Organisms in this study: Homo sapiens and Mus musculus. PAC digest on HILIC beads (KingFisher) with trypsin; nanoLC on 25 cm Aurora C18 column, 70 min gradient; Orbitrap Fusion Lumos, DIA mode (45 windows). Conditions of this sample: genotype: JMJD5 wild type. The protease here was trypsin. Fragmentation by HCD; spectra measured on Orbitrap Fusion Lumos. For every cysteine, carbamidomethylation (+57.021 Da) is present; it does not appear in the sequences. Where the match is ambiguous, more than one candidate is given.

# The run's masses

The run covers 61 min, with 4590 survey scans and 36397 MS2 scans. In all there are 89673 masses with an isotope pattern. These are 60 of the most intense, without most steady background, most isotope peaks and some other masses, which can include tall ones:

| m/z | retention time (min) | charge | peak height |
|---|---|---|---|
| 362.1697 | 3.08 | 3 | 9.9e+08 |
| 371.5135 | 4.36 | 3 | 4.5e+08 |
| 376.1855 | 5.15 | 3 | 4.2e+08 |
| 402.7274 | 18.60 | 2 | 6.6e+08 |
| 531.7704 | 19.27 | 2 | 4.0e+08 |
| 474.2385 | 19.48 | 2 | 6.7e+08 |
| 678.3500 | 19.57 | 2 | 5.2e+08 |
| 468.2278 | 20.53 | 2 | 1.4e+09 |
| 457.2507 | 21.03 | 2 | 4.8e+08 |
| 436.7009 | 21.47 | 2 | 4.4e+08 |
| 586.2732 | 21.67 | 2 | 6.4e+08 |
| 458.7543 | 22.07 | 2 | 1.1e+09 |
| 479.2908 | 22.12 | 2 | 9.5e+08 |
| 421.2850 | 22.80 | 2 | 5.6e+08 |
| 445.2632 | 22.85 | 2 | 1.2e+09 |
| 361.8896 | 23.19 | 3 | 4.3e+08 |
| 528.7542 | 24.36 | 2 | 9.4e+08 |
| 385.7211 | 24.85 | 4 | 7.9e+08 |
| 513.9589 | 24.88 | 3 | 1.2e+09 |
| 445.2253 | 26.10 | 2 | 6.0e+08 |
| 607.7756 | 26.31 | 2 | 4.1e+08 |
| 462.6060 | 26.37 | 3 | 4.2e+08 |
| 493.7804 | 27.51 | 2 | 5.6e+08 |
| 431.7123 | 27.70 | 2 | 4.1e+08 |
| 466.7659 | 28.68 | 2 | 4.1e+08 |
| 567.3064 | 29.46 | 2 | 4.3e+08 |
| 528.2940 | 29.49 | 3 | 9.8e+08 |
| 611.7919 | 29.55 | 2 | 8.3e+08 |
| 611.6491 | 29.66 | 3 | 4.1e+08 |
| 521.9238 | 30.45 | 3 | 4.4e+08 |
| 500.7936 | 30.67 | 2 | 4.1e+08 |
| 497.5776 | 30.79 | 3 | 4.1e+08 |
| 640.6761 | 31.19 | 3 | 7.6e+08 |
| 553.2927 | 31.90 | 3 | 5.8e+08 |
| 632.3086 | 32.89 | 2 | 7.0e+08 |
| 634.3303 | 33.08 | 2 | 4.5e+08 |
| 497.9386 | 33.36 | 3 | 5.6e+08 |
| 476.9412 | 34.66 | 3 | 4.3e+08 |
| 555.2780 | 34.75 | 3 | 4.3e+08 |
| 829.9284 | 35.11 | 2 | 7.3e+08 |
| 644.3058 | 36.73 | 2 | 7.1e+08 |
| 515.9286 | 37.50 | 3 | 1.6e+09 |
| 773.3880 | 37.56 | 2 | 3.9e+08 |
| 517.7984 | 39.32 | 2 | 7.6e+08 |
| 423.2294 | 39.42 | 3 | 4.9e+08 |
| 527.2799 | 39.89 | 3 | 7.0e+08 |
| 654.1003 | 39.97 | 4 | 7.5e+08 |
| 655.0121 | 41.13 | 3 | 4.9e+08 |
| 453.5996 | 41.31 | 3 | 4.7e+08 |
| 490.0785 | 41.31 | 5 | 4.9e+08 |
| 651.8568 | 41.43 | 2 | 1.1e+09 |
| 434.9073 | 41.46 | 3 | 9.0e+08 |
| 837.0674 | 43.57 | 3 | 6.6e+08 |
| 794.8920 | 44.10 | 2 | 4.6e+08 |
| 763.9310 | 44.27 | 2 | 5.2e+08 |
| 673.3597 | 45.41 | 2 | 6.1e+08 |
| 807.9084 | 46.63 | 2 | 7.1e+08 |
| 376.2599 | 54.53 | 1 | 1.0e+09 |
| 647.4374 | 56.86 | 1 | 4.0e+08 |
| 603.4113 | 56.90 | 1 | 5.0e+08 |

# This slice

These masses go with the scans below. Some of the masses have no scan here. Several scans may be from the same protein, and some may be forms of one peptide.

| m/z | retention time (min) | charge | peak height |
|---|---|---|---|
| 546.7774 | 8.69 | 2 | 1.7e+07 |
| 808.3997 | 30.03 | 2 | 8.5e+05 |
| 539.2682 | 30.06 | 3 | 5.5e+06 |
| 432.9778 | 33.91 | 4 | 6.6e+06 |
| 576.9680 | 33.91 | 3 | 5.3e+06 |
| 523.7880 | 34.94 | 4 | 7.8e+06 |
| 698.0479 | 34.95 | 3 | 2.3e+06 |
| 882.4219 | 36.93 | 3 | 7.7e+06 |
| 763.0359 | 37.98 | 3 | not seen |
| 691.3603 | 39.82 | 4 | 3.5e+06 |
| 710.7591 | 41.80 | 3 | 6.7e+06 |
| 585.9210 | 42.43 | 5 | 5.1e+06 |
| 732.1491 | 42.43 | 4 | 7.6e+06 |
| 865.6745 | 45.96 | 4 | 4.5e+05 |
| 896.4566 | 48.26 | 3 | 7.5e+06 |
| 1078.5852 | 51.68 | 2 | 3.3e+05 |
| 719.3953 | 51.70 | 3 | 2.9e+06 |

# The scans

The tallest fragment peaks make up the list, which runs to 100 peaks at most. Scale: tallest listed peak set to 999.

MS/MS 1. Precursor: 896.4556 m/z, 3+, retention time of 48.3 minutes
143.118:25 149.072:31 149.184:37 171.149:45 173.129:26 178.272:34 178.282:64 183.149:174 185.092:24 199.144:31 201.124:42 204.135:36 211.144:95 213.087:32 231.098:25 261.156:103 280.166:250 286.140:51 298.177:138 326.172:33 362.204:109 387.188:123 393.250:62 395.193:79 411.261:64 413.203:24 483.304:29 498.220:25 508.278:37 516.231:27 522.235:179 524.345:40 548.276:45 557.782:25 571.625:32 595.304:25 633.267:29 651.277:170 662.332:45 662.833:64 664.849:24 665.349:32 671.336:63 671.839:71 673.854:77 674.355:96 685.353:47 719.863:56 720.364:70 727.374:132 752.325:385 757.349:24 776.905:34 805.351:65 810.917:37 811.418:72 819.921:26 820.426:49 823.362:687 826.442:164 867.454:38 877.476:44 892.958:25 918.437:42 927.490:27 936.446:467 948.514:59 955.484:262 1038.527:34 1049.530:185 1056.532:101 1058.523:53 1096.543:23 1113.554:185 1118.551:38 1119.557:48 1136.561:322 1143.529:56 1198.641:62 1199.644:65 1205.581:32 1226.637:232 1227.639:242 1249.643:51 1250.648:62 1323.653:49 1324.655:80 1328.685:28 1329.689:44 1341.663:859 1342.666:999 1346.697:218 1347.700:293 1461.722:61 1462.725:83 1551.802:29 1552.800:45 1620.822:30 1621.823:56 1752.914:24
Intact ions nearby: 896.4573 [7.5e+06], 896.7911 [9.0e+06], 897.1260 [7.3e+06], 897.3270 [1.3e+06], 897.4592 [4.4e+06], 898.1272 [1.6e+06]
Interpreted peaks: 204.135: y2; 261.156: y3; 362.204: y4; 522.235: y5; 651.277: y6; 752.325: y7; 823.362: y8; 936.446: y9; 1049.530: y10; 1136.561: y11; 1249.643: y12; 1346.697: y13; 673.854: y13 2+; 1461.722: y14; 199.144: b2; 483.304: b4; 727.374: b6; 826.442: b7; 955.484: b8; 1056.532: b9; 1113.554: b10; 1226.637: b11; 1341.663: b12; 671.336: b12 2+; 719.863: b13 2+; 1551.802: b14; 819.921: b15 2+; 633.267: y6-H2O; 805.351: y8-H2O; 918.437: y9-H2O; 1118.551: y11-H2O; 1328.685: y13-H2O; 664.849: y13-H2O 2+; 548.276: b10-H2O 2+; 1323.653: b12-H2O; 662.332: b12-H2O 2+; 1620.822: b15-H2O; 810.917: b15-H2O 2+; 867.454: b16-H2O 2+; 171.149: a2; 927.490: a8; 1198.641: a11; 173.129: int LS-CO; 183.149: int PL-CO; 185.092: int DP-CO; 201.124: int LS; 211.144: int PL; 213.087: int DP; 231.098: int ET; 280.166: int PLS-H2O; 286.140: int GLD; 298.177: int PLS; 326.172: int LDP; 387.188: int VETG; 411.261: int PLSL; 413.203: int DPLS; 524.345: int PLSLL; 662.833: b12-H2O 2+ isotope; 665.349: y13-H2O 2+ isotope; 671.839: b12 2+ isotope; 674.355: y13 2+ isotope; 720.364: b13 2+ isotope; 820.426: b15 2+ isotope; 1119.557: y11-H2O isotope; 1199.644: a11 isotope; 1227.639: b11 isotope; 1250.648: y12 isotope; 1329.689: y13-H2O isotope; 1342.666: b12 isotope; 1347.700: y13 isotope; 1462.725: y14 isotope; 1552.800: b14 isotope; 1621.823: b15-H2O isotope
Best hit: VVQREDVETGLDPLSLLATECTGGK
Confidence: 99%
Protein: DENN domain-containing protein 4C (DENND4C, Q5VZ89)

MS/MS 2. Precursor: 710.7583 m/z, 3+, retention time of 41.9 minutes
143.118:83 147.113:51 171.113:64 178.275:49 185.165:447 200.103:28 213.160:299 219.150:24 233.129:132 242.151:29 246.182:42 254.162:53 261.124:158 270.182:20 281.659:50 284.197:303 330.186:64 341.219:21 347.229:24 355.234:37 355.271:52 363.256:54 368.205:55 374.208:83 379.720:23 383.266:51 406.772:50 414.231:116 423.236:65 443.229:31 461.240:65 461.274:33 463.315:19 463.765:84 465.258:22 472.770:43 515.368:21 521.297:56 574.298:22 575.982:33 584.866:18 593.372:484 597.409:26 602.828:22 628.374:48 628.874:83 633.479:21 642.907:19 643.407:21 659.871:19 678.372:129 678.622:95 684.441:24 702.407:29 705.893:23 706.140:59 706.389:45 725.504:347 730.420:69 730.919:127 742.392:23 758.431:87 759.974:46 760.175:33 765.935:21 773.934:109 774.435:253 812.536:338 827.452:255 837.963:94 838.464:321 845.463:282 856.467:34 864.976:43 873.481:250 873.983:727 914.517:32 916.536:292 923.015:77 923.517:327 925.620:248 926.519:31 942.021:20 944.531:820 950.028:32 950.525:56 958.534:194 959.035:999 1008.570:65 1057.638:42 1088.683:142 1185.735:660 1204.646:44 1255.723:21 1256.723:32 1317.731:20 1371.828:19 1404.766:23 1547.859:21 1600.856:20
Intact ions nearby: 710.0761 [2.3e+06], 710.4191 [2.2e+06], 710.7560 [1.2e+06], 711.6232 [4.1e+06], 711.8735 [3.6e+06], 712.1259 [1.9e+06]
Interpreted peaks: 147.113: y1; 515.368: y4; 725.504: y6; 363.256: y6 2+; 812.536: y7; 406.772: y7 2+; 925.620: y8; 463.315: y8 2+; 1088.683: y9; 1185.735: y10; 593.372: y10 2+; 642.907: y11 2+; 1371.828: y12; 254.162: b2; 368.205: b3; 465.258: b4; 233.129: b4 2+; 281.659: b5 2+; 330.186: b6 2+; 758.431: b7; 379.720: b7 2+; 845.463: b8; 423.236: b8 2+; 944.531: b9; 472.770: b9 2+; 521.297: b10 2+; 1204.646: b11; 602.828: b11 2+; 1317.731: b12; 1404.766: b13; 827.452: b8-H2O; 414.231: b8-H2O 2+; 926.519: b9-H2O; 463.765: b9-H2O 2+; 916.536: a9; 185.165: int LV-CO; 213.160: int LV; 261.124: int PY; 374.208: int PYL; 461.240: int PYLS; 643.407: y11 2+ isotope
Best hit: RPNPPPVSVPYLSPLVLRK isolated at M+1
Confidence: 99%
Protein: DENN domain-containing protein 4C (DENND4C, Q5VZ89)

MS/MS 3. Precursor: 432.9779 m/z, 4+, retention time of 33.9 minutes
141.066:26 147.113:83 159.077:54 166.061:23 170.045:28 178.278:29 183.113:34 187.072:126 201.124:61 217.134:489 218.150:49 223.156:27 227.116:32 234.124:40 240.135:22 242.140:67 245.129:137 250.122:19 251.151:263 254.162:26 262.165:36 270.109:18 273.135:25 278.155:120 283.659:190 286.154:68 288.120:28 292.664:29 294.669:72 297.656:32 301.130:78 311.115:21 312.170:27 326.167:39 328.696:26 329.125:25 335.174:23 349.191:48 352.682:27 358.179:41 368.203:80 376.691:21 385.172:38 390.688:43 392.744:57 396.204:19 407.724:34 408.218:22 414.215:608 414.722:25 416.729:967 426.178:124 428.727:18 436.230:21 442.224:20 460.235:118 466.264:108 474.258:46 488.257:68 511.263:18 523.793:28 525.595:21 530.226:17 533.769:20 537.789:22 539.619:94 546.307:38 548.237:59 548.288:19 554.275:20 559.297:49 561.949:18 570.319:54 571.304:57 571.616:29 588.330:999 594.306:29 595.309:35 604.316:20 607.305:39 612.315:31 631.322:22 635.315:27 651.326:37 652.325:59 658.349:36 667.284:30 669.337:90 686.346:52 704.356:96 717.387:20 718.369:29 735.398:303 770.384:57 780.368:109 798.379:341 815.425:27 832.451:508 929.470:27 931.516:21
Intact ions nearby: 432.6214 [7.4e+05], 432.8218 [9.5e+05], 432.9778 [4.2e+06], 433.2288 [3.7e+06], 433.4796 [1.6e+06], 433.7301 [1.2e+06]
Interpreted peaks: 147.113: y1; 278.155: y2; 335.174: y3; 588.330: y5; 294.669: y5 2+; 735.398: y6; 368.203: y6 2+; 832.451: y7; 416.729: y7 2+; 931.516: y8; 466.264: y8 2+; 559.297: y10 2+; 658.349: y12 2+; 251.151: b2; 414.215: b3; 511.263: b4; 612.315: b5; 669.337: b6; 798.379: b7; 571.304: y5-NH3; 286.154: y5-NH3 2+; 718.369: y6-NH3; 815.425: y7-NH3; 408.218: y7-NH3 2+; 396.204: b3-H2O; 594.306: b5-H2O; 297.656: b5-H2O 2+; 651.326: b6-H2O; 326.167: b6-H2O 2+; 780.368: b7-H2O; 390.688: b7-H2O 2+; 223.156: a2; 770.384: a7; 428.727: parent-NH3 4+; 141.066: int TG-H2O; 159.077: int TG; 187.072: int GE; 217.134: int PF-CO; 245.129: int PF; 254.162: int PR; 270.109: int TGE-H2O; 273.135: int HY-CO; 288.120: int TGE; 301.130: int HY; 385.172: int PTGE; 442.224: int PRGM; 686.346: int PFPRGM
Best hit: LHYPTGEVPFPRGMK
Confidence: 99%
Protein: DENN domain-containing protein 4C (DENND4C, Q5VZ89)

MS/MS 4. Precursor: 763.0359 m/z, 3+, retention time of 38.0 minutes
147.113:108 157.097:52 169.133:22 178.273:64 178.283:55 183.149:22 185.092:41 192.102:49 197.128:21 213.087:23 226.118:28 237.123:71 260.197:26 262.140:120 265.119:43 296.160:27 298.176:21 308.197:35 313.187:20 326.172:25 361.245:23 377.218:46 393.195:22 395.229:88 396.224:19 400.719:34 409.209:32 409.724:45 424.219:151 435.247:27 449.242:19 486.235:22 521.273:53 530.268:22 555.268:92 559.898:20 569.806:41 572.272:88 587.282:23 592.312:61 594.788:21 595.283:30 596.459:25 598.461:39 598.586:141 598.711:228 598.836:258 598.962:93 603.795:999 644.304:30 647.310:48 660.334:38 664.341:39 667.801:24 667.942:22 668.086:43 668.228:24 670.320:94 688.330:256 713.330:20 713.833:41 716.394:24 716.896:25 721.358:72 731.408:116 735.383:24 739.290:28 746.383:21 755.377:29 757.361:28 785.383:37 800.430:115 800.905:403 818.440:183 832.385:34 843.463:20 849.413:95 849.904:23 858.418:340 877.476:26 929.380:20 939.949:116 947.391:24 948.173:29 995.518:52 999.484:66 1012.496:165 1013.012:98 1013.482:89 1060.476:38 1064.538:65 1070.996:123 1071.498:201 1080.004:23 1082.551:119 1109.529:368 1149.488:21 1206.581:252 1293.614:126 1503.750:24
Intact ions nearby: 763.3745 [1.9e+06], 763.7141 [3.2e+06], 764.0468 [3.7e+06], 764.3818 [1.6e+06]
Interpreted peaks: 147.113: y1; 262.140: y2; 409.209: y3; 572.272: y4; 1149.488: y9; 530.268: b5; 755.377: b7; 569.806: b10 2+; 735.383: b13 2+; 800.905: b14 2+; 858.418: b15 2+; 939.949: b16 2+; 1013.482: b17 2+; 1070.996: b18 2+; 947.391: y7-H2O; 849.413: b15-H2O 2+; 849.904: b15-NH3 2+; 757.361: parent-NH3 3+; 1071.498: b18 2+ isotope
Best hit: RNATSPQVQRPSFMDYFDK
Confidence: 99%
Protein: Serine/threonine-protein kinase 3 (STK3, Q13188)
Likely interfering peptide: YTPPTQPPISPPYQEACTLK/3 at m/z 763.38, with 260.197: y2; 265.119: b2; 361.245: y3; 521.273: y4; 592.312: y5; 688.330: b6; 721.358: y6; 785.383: b7; 995.518: b9; 1082.551: b10; 1109.529: y9; 1206.581: y10; 1293.614: y11; 1503.750: y13

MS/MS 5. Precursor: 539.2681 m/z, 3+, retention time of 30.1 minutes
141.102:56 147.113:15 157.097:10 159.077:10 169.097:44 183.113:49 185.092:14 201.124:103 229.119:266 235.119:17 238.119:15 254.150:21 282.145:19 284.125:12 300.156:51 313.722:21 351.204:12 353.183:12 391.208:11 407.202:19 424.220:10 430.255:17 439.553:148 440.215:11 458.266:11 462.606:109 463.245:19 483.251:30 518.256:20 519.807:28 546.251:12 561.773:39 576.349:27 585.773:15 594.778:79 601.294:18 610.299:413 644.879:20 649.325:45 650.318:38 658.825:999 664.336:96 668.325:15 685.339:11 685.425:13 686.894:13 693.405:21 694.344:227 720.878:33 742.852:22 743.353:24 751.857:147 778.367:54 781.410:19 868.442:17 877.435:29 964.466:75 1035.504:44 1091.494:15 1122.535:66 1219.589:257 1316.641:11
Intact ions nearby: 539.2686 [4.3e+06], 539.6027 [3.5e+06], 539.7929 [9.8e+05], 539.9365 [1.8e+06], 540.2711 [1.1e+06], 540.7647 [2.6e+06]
Interpreted peaks: 147.113: y1; 463.245: y3; 649.325: y4; 778.367: y5; 877.435: y6; 964.466: y7; 1035.504: y8; 518.256: y8 2+; 1122.535: y9; 561.773: y9 2+; 1219.589: y10; 610.299: y10 2+; 1316.641: y11; 658.825: y11 2+; 439.553: y11 3+; 694.344: y12 2+; 751.857: y13 2+; 229.119: b2; 300.156: b3; 601.294: y10-H2O 2+; 650.318: y11-NH3 2+; 685.339: y12-H2O 2+; 742.852: y13-H2O 2+; 282.145: b3-H2O; 201.124: a2; 141.102: int AP-CO; 157.097: int PS-CO; 159.077: int SA; 169.097: int AP; 185.092: int PS; 284.125: int DAP; 353.183: int APPS; 440.215: int PPSAS; 743.353: y13-H2O 2+ isotope
Best hit: IDAPPSASVEWCRK
Confidence: 99%
Protein: DENN domain-containing protein 4C (DENND4C, Q5VZ89)

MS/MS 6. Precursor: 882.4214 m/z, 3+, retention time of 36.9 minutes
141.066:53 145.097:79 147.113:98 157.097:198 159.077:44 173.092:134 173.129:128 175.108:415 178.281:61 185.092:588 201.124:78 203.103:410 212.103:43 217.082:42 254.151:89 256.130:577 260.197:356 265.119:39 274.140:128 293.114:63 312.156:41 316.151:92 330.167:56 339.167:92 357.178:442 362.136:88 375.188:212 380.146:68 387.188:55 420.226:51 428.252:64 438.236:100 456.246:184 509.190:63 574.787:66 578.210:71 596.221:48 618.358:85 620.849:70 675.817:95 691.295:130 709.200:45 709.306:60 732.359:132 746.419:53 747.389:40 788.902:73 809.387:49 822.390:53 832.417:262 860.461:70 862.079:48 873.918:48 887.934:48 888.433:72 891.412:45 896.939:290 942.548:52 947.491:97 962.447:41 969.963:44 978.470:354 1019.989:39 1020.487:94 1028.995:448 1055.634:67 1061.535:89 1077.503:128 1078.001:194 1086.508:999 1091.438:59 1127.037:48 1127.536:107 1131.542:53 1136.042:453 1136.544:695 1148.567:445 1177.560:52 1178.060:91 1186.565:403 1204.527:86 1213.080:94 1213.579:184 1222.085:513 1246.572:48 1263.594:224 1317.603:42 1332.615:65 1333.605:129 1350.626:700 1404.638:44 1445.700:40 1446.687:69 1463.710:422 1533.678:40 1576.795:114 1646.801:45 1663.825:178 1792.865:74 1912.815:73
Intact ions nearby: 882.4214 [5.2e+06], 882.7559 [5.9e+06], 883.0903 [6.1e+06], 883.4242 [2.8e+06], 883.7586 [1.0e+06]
Interpreted peaks: 147.113: y1; 260.197: y2; 618.358: y5; 746.419: y6; 860.461: y7; 947.491: y8; 1061.535: y9; 1148.567: y10; 574.787: y10 2+; 1263.594: y11; 1350.626: y12; 675.817: y12 2+; 1463.710: y13; 732.359: y13 2+; 1576.795: y14; 788.902: y14 2+; 1663.825: y15; 832.417: y15 2+; 1792.865: y16; 896.939: y16 2+; 978.470: y17 2+; 1028.995: y18 2+; 1086.508: y19 2+; 1186.565: y21 2+; 1222.085: y22 2+; 203.103: b2; 274.140: b3; 375.188: b4; 1131.542: y10-NH3; 1246.572: y11-NH3; 1332.615: y12-H2O; 1333.605: y12-NH3; 1445.700: y13-H2O; 1446.687: y13-NH3; 1646.801: y15-NH3; 887.934: y16-H2O 2+; 888.433: y16-NH3 2+; 969.963: y17-NH3 2+; 1019.989: y18-H2O 2+; 1020.487: y18-NH3 2+; 1077.503: y19-H2O 2+; 1078.001: y19-NH3 2+; 1127.536: y20-NH3 2+; 1177.560: y21-H2O 2+; 1178.060: y21-NH3 2+; 1213.080: y22-H2O 2+; 1213.579: y22-NH3 2+; 185.092: b2-H2O; 256.130: b3-H2O; 357.178: b4-H2O; 456.246: b5-H2O; 175.108: a2; 145.097: int TA-CO; 173.092: int TA; 173.129: int TV-CO; 201.124: int TV; 217.082: int DT; 265.119: int TY; 293.114: int YE; 312.156: int ESL-H2O; 316.151: int TVD; 330.167: int ESL; 362.136: int DTY-H2O; 380.146: int DTY; 387.188: int ATVD; 509.190: int DTYE
Best hit: TTATVDTYESLLSDSNSNQSRDLK
Confidence: 99%
Protein: DENN domain-containing protein 4C (DENND4C, Q5VZ89)

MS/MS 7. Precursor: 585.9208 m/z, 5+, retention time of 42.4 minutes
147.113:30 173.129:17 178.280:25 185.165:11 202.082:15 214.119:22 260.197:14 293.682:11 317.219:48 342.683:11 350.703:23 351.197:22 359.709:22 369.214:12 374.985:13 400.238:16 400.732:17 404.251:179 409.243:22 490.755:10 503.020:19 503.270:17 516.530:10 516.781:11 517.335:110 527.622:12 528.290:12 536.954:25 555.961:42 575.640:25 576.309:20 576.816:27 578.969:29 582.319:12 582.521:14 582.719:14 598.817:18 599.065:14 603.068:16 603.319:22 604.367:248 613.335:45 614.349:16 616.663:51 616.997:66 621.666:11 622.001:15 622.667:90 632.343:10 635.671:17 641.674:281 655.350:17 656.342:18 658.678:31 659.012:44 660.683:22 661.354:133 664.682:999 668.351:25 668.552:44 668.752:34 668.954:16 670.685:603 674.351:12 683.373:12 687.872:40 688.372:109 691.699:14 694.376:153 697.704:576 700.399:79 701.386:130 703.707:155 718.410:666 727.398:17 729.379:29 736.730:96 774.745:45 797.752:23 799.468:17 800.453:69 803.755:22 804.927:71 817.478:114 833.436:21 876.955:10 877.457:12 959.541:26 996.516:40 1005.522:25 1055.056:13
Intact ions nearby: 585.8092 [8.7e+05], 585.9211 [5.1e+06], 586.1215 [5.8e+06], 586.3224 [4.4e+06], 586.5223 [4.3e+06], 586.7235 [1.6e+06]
Interpreted peaks: 147.113: y1; 260.197: y2; 317.219: y3; 404.251: y4; 517.335: y5; 604.367: y6; 718.410: y7; 359.709: y7 2+; 817.478: y8; 409.243: y8 2+; 674.351: b6; 687.872: b13 2+; 804.927: b15 2+; 536.954: b15 3+; 833.436: b16 2+; 555.961: b16 3+; 876.955: b17 2+; 622.667: b18 3+; 641.674: b19 3+; 1005.522: b20 2+; 670.685: b20 3+; 1055.056: b21 2+; 703.707: b21 3+; 736.730: b22 3+; 774.745: b23 3+; 803.755: b24 3+; 293.682: y6-H2O 2+; 700.399: y7-H2O; 701.386: y7-NH3; 350.703: y7-H2O 2+; 351.197: y7-NH3 2+; 799.468: y8-H2O; 800.453: y8-NH3; 400.238: y8-H2O 2+; 400.732: y8-NH3 2+; 656.342: b6-H2O; 727.398: b14-H2O 2+; 996.516: b20-H2O 2+; 582.319: parent-H2O 5+; 582.521: parent-NH3 5+; 202.082: int NS; 214.119: int VN; 582.719: parent-NH3 5+ isotope; 877.457: b17 2+ isotope
Best hit: ERSTSLSALVRSSPHGSLGSVVNSLSGLK
Confidence: 99%
Protein: DENN domain-containing protein 4C (DENND4C, Q5VZ89)

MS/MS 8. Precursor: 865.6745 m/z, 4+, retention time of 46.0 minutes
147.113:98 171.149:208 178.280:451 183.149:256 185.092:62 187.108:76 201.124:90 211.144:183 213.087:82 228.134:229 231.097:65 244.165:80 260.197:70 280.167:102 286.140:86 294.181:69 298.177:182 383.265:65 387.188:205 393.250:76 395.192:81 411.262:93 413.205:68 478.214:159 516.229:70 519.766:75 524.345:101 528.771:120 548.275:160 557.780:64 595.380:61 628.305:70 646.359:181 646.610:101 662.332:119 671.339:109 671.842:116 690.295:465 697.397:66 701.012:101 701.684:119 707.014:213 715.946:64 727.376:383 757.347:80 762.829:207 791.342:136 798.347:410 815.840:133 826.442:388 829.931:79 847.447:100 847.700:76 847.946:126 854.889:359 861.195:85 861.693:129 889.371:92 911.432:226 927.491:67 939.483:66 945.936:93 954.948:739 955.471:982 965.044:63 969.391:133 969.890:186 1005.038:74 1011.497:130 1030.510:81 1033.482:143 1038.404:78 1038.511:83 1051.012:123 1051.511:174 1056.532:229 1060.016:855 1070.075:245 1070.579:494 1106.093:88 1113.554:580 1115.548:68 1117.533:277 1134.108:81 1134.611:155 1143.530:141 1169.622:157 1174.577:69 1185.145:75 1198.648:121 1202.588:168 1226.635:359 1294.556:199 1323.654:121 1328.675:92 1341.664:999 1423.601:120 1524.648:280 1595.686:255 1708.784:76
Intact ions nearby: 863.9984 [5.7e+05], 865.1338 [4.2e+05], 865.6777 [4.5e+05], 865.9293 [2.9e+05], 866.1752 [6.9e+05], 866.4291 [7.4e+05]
Compared with scan 1, the neutral mass is about 772.32 Da heavier. The peaks in common include that scan's b6, b7, b9, b10, b11, b12 and b12 2+. Shifted by that mass: that scan's y3 to 1033.482 (y10 here), y5 to 1294.556 (y12 here), y6 to 1423.601 (y13 here), y7 to 1524.648 (y14 here), y8 to 1595.686 (y15 here).
Interpreted peaks: 147.113: y1; 478.214: y4; 690.295: y6; 791.342: y7; 1033.482: y10; 1294.556: y12; 1423.601: y13; 1524.648: y14; 762.829: y14 2+; 1595.686: y15; 798.347: y15 2+; 1708.784: y16; 854.889: y16 2+; 911.432: y17 2+; 954.948: y18 2+; 1011.497: y19 2+; 1060.016: y20 2+; 707.014: y20 3+; 1117.533: y21 2+; 1202.588: y23 2+; 727.376: b6; 826.442: b7; 1056.532: b9; 528.771: b9 2+; 1113.554: b10; 1226.635: b11; 1341.664: b12; 671.339: b12 2+; 231.097: y4-NH3 2+; 945.936: y18-H2O 2+; 1051.012: y20-H2O 2+; 1051.511: y20-NH3 2+; 519.766: b9-H2O 2+; 548.275: b10-H2O 2+; 1323.654: b12-H2O; 662.332: b12-H2O 2+; 171.149: a2; 1198.648: a11; 183.149: int PL-CO; 185.092: int DP-CO; 201.124: int LS; 211.144: int PL; 213.087: int DP; 228.134: int VQ; 280.167: int PLS-H2O; 286.140: int GLD; 298.177: int PLS; 387.188: int VETG; 411.262: int PLSL; 413.205: int DPLS; 524.345: int PLSLL; 595.380: int PLSLLA; 671.842: b12 2+ isotope
Best hit: VVQREDVETGLDPLSLLATECTGGKTPDSEDK
Confidence: 99%
Protein: DENN domain-containing protein 4C (DENND4C, Q5VZ89)

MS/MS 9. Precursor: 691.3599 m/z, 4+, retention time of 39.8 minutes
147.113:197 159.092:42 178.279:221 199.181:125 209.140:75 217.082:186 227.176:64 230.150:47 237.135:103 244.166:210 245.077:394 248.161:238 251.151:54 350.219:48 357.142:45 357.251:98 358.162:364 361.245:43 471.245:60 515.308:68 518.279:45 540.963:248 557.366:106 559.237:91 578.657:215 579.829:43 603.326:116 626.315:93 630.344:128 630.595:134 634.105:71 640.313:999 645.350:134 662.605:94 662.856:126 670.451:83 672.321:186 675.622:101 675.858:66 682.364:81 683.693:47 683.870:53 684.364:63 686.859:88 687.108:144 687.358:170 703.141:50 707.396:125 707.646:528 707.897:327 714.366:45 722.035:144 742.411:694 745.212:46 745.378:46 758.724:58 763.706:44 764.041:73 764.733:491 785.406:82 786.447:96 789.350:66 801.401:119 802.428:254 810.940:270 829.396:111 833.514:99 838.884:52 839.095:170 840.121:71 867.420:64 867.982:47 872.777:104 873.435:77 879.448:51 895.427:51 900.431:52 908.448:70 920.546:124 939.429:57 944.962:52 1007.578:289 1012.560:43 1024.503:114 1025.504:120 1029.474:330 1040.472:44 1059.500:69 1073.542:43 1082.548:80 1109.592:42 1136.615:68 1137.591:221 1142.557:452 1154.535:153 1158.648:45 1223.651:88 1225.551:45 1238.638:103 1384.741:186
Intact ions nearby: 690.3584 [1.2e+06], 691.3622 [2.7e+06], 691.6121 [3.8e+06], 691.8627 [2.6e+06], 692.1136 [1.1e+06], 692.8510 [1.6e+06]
Interpreted peaks: 147.113: y1; 248.161: y2; 361.245: y3; 515.308: y9 2+; 1158.648: y10; 579.829: y10 2+; 1384.741: y12; 742.411: y13 2+; 810.940: y14 2+; 540.963: y14 3+; 578.657: y15 3+; 645.350: y17 3+; 683.693: y18 3+; 1082.548: y19 2+; 722.035: y19 3+; 764.733: y20 3+; 802.428: y21 3+; 840.121: y22 3+; 630.344: y22 4+; 662.605: y23 4+; 245.077: b2; 358.162: b3; 471.245: b4; 714.366: b6; 829.396: b7; 900.431: b8; 1029.474: b9; 1142.557: b10; 640.313: b11 2+; 867.420: b15 2+; 763.706: b20 3+; 801.401: b21 3+; 839.095: b22 3+; 872.777: b23 3+; 230.150: y2-H2O; 683.870: y12-H2O 2+; 684.364: y12-NH3 2+; 1073.542: y19-H2O 2+; 1137.591: y20-H2O 2+; 217.082: a2; 686.859: parent-H2O 4+; 687.108: parent-NH3 4+; 199.181: int LI-CO; 209.140: int HV-CO; 227.176: int LI; 237.135: int HV; 251.151: int IH; 350.219: int IHV; 630.595: y22 4+ isotope; 662.856: y23 4+ isotope; 687.358: parent-NH3 4+ isotope; 764.041: b20 3+ isotope
Best hit: DELIKDDAEIHVPEEQAARELITK
Confidence: 99%
Protein: DENN domain-containing protein 4C (DENND4C, Q5VZ89)

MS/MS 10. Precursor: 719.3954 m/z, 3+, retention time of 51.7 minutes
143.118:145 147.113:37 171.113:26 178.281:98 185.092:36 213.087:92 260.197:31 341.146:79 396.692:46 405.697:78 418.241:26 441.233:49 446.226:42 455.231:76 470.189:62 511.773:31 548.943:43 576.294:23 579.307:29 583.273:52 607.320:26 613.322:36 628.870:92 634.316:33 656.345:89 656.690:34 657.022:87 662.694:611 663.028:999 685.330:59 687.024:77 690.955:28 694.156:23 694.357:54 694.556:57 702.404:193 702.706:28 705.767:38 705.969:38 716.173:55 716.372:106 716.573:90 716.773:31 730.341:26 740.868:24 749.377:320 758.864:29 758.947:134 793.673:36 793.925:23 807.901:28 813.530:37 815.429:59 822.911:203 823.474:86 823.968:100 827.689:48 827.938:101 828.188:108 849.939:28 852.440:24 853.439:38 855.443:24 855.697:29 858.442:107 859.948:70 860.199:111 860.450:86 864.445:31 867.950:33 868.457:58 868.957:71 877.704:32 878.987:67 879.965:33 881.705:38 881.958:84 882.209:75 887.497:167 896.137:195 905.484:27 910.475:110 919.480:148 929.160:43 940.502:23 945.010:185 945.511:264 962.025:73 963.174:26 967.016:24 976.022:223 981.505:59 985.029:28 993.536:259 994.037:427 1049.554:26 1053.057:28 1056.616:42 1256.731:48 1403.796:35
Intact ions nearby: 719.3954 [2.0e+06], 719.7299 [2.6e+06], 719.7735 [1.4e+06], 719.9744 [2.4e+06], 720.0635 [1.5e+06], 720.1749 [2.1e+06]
Interpreted peaks: 147.113: y1; 260.197: y2; 813.530: y7; 1056.616: y9; 1256.731: y11; 628.870: y11 2+; 1403.796: y12; 702.404: y12 2+; 758.947: y13 2+; 823.474: y14 2+; 887.497: y15 2+; 945.010: y16 2+; 993.536: y17 2+; 662.694: y17 3+; 171.113: b2; 878.987: y15-NH3 2+; 985.029: y17-NH3 2+; 143.118: a2; 663.028: y17 3+ isotope; 823.968: y14 2+ isotope; 945.511: y16 2+ isotope; 994.037: y17 2+ isotope
Best hit: GLPDQELFSLNEGVRQLLK
Confidence: 99%
Protein: Proline-rich protein 5 (PRR5, P85299)

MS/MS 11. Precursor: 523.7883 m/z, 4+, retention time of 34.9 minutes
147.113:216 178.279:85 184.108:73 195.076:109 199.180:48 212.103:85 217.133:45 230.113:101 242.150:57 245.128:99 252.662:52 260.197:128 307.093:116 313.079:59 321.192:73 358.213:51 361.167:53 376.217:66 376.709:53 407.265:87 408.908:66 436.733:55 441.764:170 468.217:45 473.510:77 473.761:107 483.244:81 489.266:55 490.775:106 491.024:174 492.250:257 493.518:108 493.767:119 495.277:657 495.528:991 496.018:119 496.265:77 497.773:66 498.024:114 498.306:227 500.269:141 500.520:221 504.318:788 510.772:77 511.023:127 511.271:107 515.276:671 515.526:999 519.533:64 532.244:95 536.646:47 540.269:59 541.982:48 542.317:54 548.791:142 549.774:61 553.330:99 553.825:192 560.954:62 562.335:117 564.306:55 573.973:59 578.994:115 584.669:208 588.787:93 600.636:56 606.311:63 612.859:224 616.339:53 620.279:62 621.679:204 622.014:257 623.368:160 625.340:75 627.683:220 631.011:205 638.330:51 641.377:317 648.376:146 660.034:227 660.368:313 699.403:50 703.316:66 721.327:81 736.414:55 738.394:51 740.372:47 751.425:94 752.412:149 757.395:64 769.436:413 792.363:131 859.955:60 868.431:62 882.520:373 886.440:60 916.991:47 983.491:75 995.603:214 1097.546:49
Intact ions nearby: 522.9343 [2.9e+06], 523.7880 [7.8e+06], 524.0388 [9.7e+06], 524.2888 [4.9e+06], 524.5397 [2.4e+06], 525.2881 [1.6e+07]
Interpreted peaks: 147.113: y1; 260.197: y2; 407.265: y3; 504.318: y4; 252.662: y4 2+; 641.377: y5; 321.192: y5 2+; 769.436: y6; 882.520: y7; 441.764: y7 2+; 995.603: y8; 498.306: y8 2+; 562.335: y9 2+; 612.859: y10 2+; 408.908: y10 3+; 648.376: y11 2+; 541.982: y14 3+; 584.669: y15 3+; 627.683: y16 3+; 660.034: y17 3+; 495.277: y17 4+; 212.103: b2; 868.431: b8; 752.412: y6-NH3; 376.709: y6-NH3 2+; 553.825: y9-NH3 2+; 195.076: b2-NH3; 540.269: b10-H2O 2+; 184.108: a2; 519.533: parent-NH3 4+; 358.213: int PFI; 495.528: y17 4+ isotope; 542.317: y14 3+ isotope; 660.368: y17 3+ isotope
Best hit: NPEQRATATQLLQHPFIK
Confidence: 99%
Protein: Serine/threonine-protein kinase 3 (STK3, Q13188)

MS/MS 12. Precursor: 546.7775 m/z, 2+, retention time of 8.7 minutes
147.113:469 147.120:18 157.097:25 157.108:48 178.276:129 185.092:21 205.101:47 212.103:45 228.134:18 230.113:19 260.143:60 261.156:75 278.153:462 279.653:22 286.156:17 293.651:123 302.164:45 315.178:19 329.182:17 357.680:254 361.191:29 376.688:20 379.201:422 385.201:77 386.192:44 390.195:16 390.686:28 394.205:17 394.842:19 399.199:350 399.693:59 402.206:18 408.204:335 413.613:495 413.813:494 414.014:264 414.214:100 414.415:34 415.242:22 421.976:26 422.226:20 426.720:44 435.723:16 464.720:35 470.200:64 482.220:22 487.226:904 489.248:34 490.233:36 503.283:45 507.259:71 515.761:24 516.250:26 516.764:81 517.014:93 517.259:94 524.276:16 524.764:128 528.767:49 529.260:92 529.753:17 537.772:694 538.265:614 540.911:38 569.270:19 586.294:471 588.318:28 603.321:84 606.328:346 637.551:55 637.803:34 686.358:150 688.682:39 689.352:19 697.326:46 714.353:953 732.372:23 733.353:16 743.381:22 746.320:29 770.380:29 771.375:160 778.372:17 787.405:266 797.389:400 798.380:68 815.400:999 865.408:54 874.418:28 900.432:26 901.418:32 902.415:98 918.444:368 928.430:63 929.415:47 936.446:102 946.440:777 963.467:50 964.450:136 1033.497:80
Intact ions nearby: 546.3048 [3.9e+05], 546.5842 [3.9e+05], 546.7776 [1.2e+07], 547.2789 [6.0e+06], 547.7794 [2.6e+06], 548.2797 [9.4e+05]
Interpreted peaks: 147.113: y1; 278.153: y2; 379.201: y3; 507.259: y4; 606.328: y5; 778.372: y7; 865.408: y8; 936.446: y9; 315.178: b3; 487.226: b5; 586.294: b6; 293.651: b6 2+; 714.353: b7; 357.680: b7 2+; 815.400: b8; 408.204: b8 2+; 946.440: b9; 260.143: y2-H2O; 361.191: y3-H2O; 489.248: y4-H2O; 490.233: y4-NH3; 588.318: y5-H2O; 470.200: b5-NH3; 569.270: b6-NH3; 697.326: b7-NH3; 797.389: b8-H2O; 798.380: b8-NH3; 399.199: b8-H2O 2+; 399.693: b8-NH3 2+; 928.430: b9-H2O; 929.415: b9-NH3; 464.720: b9-H2O 2+; 686.358: a7; 787.405: a8; 918.444: a9; 537.772: parent-H2O 2+; 538.265: parent-NH3 2+; 212.103: int QT-H2O; 228.134: int VQ; 230.113: int QT; 329.182: int VQT
Best hit: RASGDVQTMK
Confidence: 99%
Protein: DENN domain-containing protein 4C (DENND4C, Q5VZ89)

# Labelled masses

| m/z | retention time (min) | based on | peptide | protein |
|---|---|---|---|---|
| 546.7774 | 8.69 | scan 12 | RASGDVQTMK | DENND4C |
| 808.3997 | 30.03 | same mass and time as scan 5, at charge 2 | IDAPPSASVEWCRK | DENND4C |
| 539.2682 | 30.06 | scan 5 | IDAPPSASVEWCRK | DENND4C |
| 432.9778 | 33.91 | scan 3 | LHYPTGEVPFPRGMK | DENND4C |
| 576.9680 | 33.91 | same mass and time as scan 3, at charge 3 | LHYPTGEVPFPRGMK | DENND4C |
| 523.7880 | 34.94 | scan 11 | NPEQRATATQLLQHPFIK | STK3 |
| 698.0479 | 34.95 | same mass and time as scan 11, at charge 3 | NPEQRATATQLLQHPFIK | STK3 |
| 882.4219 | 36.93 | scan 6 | TTATVDTYESLLSDSNSNQSRDLK | DENND4C |
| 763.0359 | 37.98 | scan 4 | RNATSPQVQRPSFMDYFDK | STK3 |
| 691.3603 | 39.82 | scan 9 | DELIKDDAEIHVPEEQAARELITK | DENND4C |
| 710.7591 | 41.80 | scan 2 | RPNPPPVSVPYLSPLVLRK isolated at M+1 | DENND4C |
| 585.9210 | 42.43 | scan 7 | ERSTSLSALVRSSPHGSLGSVVNSLSGLK | DENND4C |
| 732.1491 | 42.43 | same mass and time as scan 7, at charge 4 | ERSTSLSALVRSSPHGSLGSVVNSLSGLK | DENND4C |
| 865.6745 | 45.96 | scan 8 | VVQREDVETGLDPLSLLATECTGGKTPDSEDK | DENND4C |
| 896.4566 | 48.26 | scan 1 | VVQREDVETGLDPLSLLATECTGGK | DENND4C |
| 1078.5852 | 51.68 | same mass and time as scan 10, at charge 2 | GLPDQELFSLNEGVRQLLK | PRR5 |
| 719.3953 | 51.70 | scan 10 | GLPDQELFSLNEGVRQLLK | PRR5 |

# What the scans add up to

- Scans 1, 2, 3, 5, 6, 7, 8, 9 and 12: 9 peptides of DENN domain-containing protein 4C (DENND4C, Q5VZ89). These scans cover residues 923-946, 1149-1172, 1191-1222, 1321-1349, 1445-1459, 1611-1620, 1677-1695 and 1889-1902 of its 1909 residues.
- Scans 4 and 11: 2 peptides of Serine/threonine-protein kinase 3 (STK3, Q13188). These scans cover residues 262-279 and 381-399 of its 491 residues.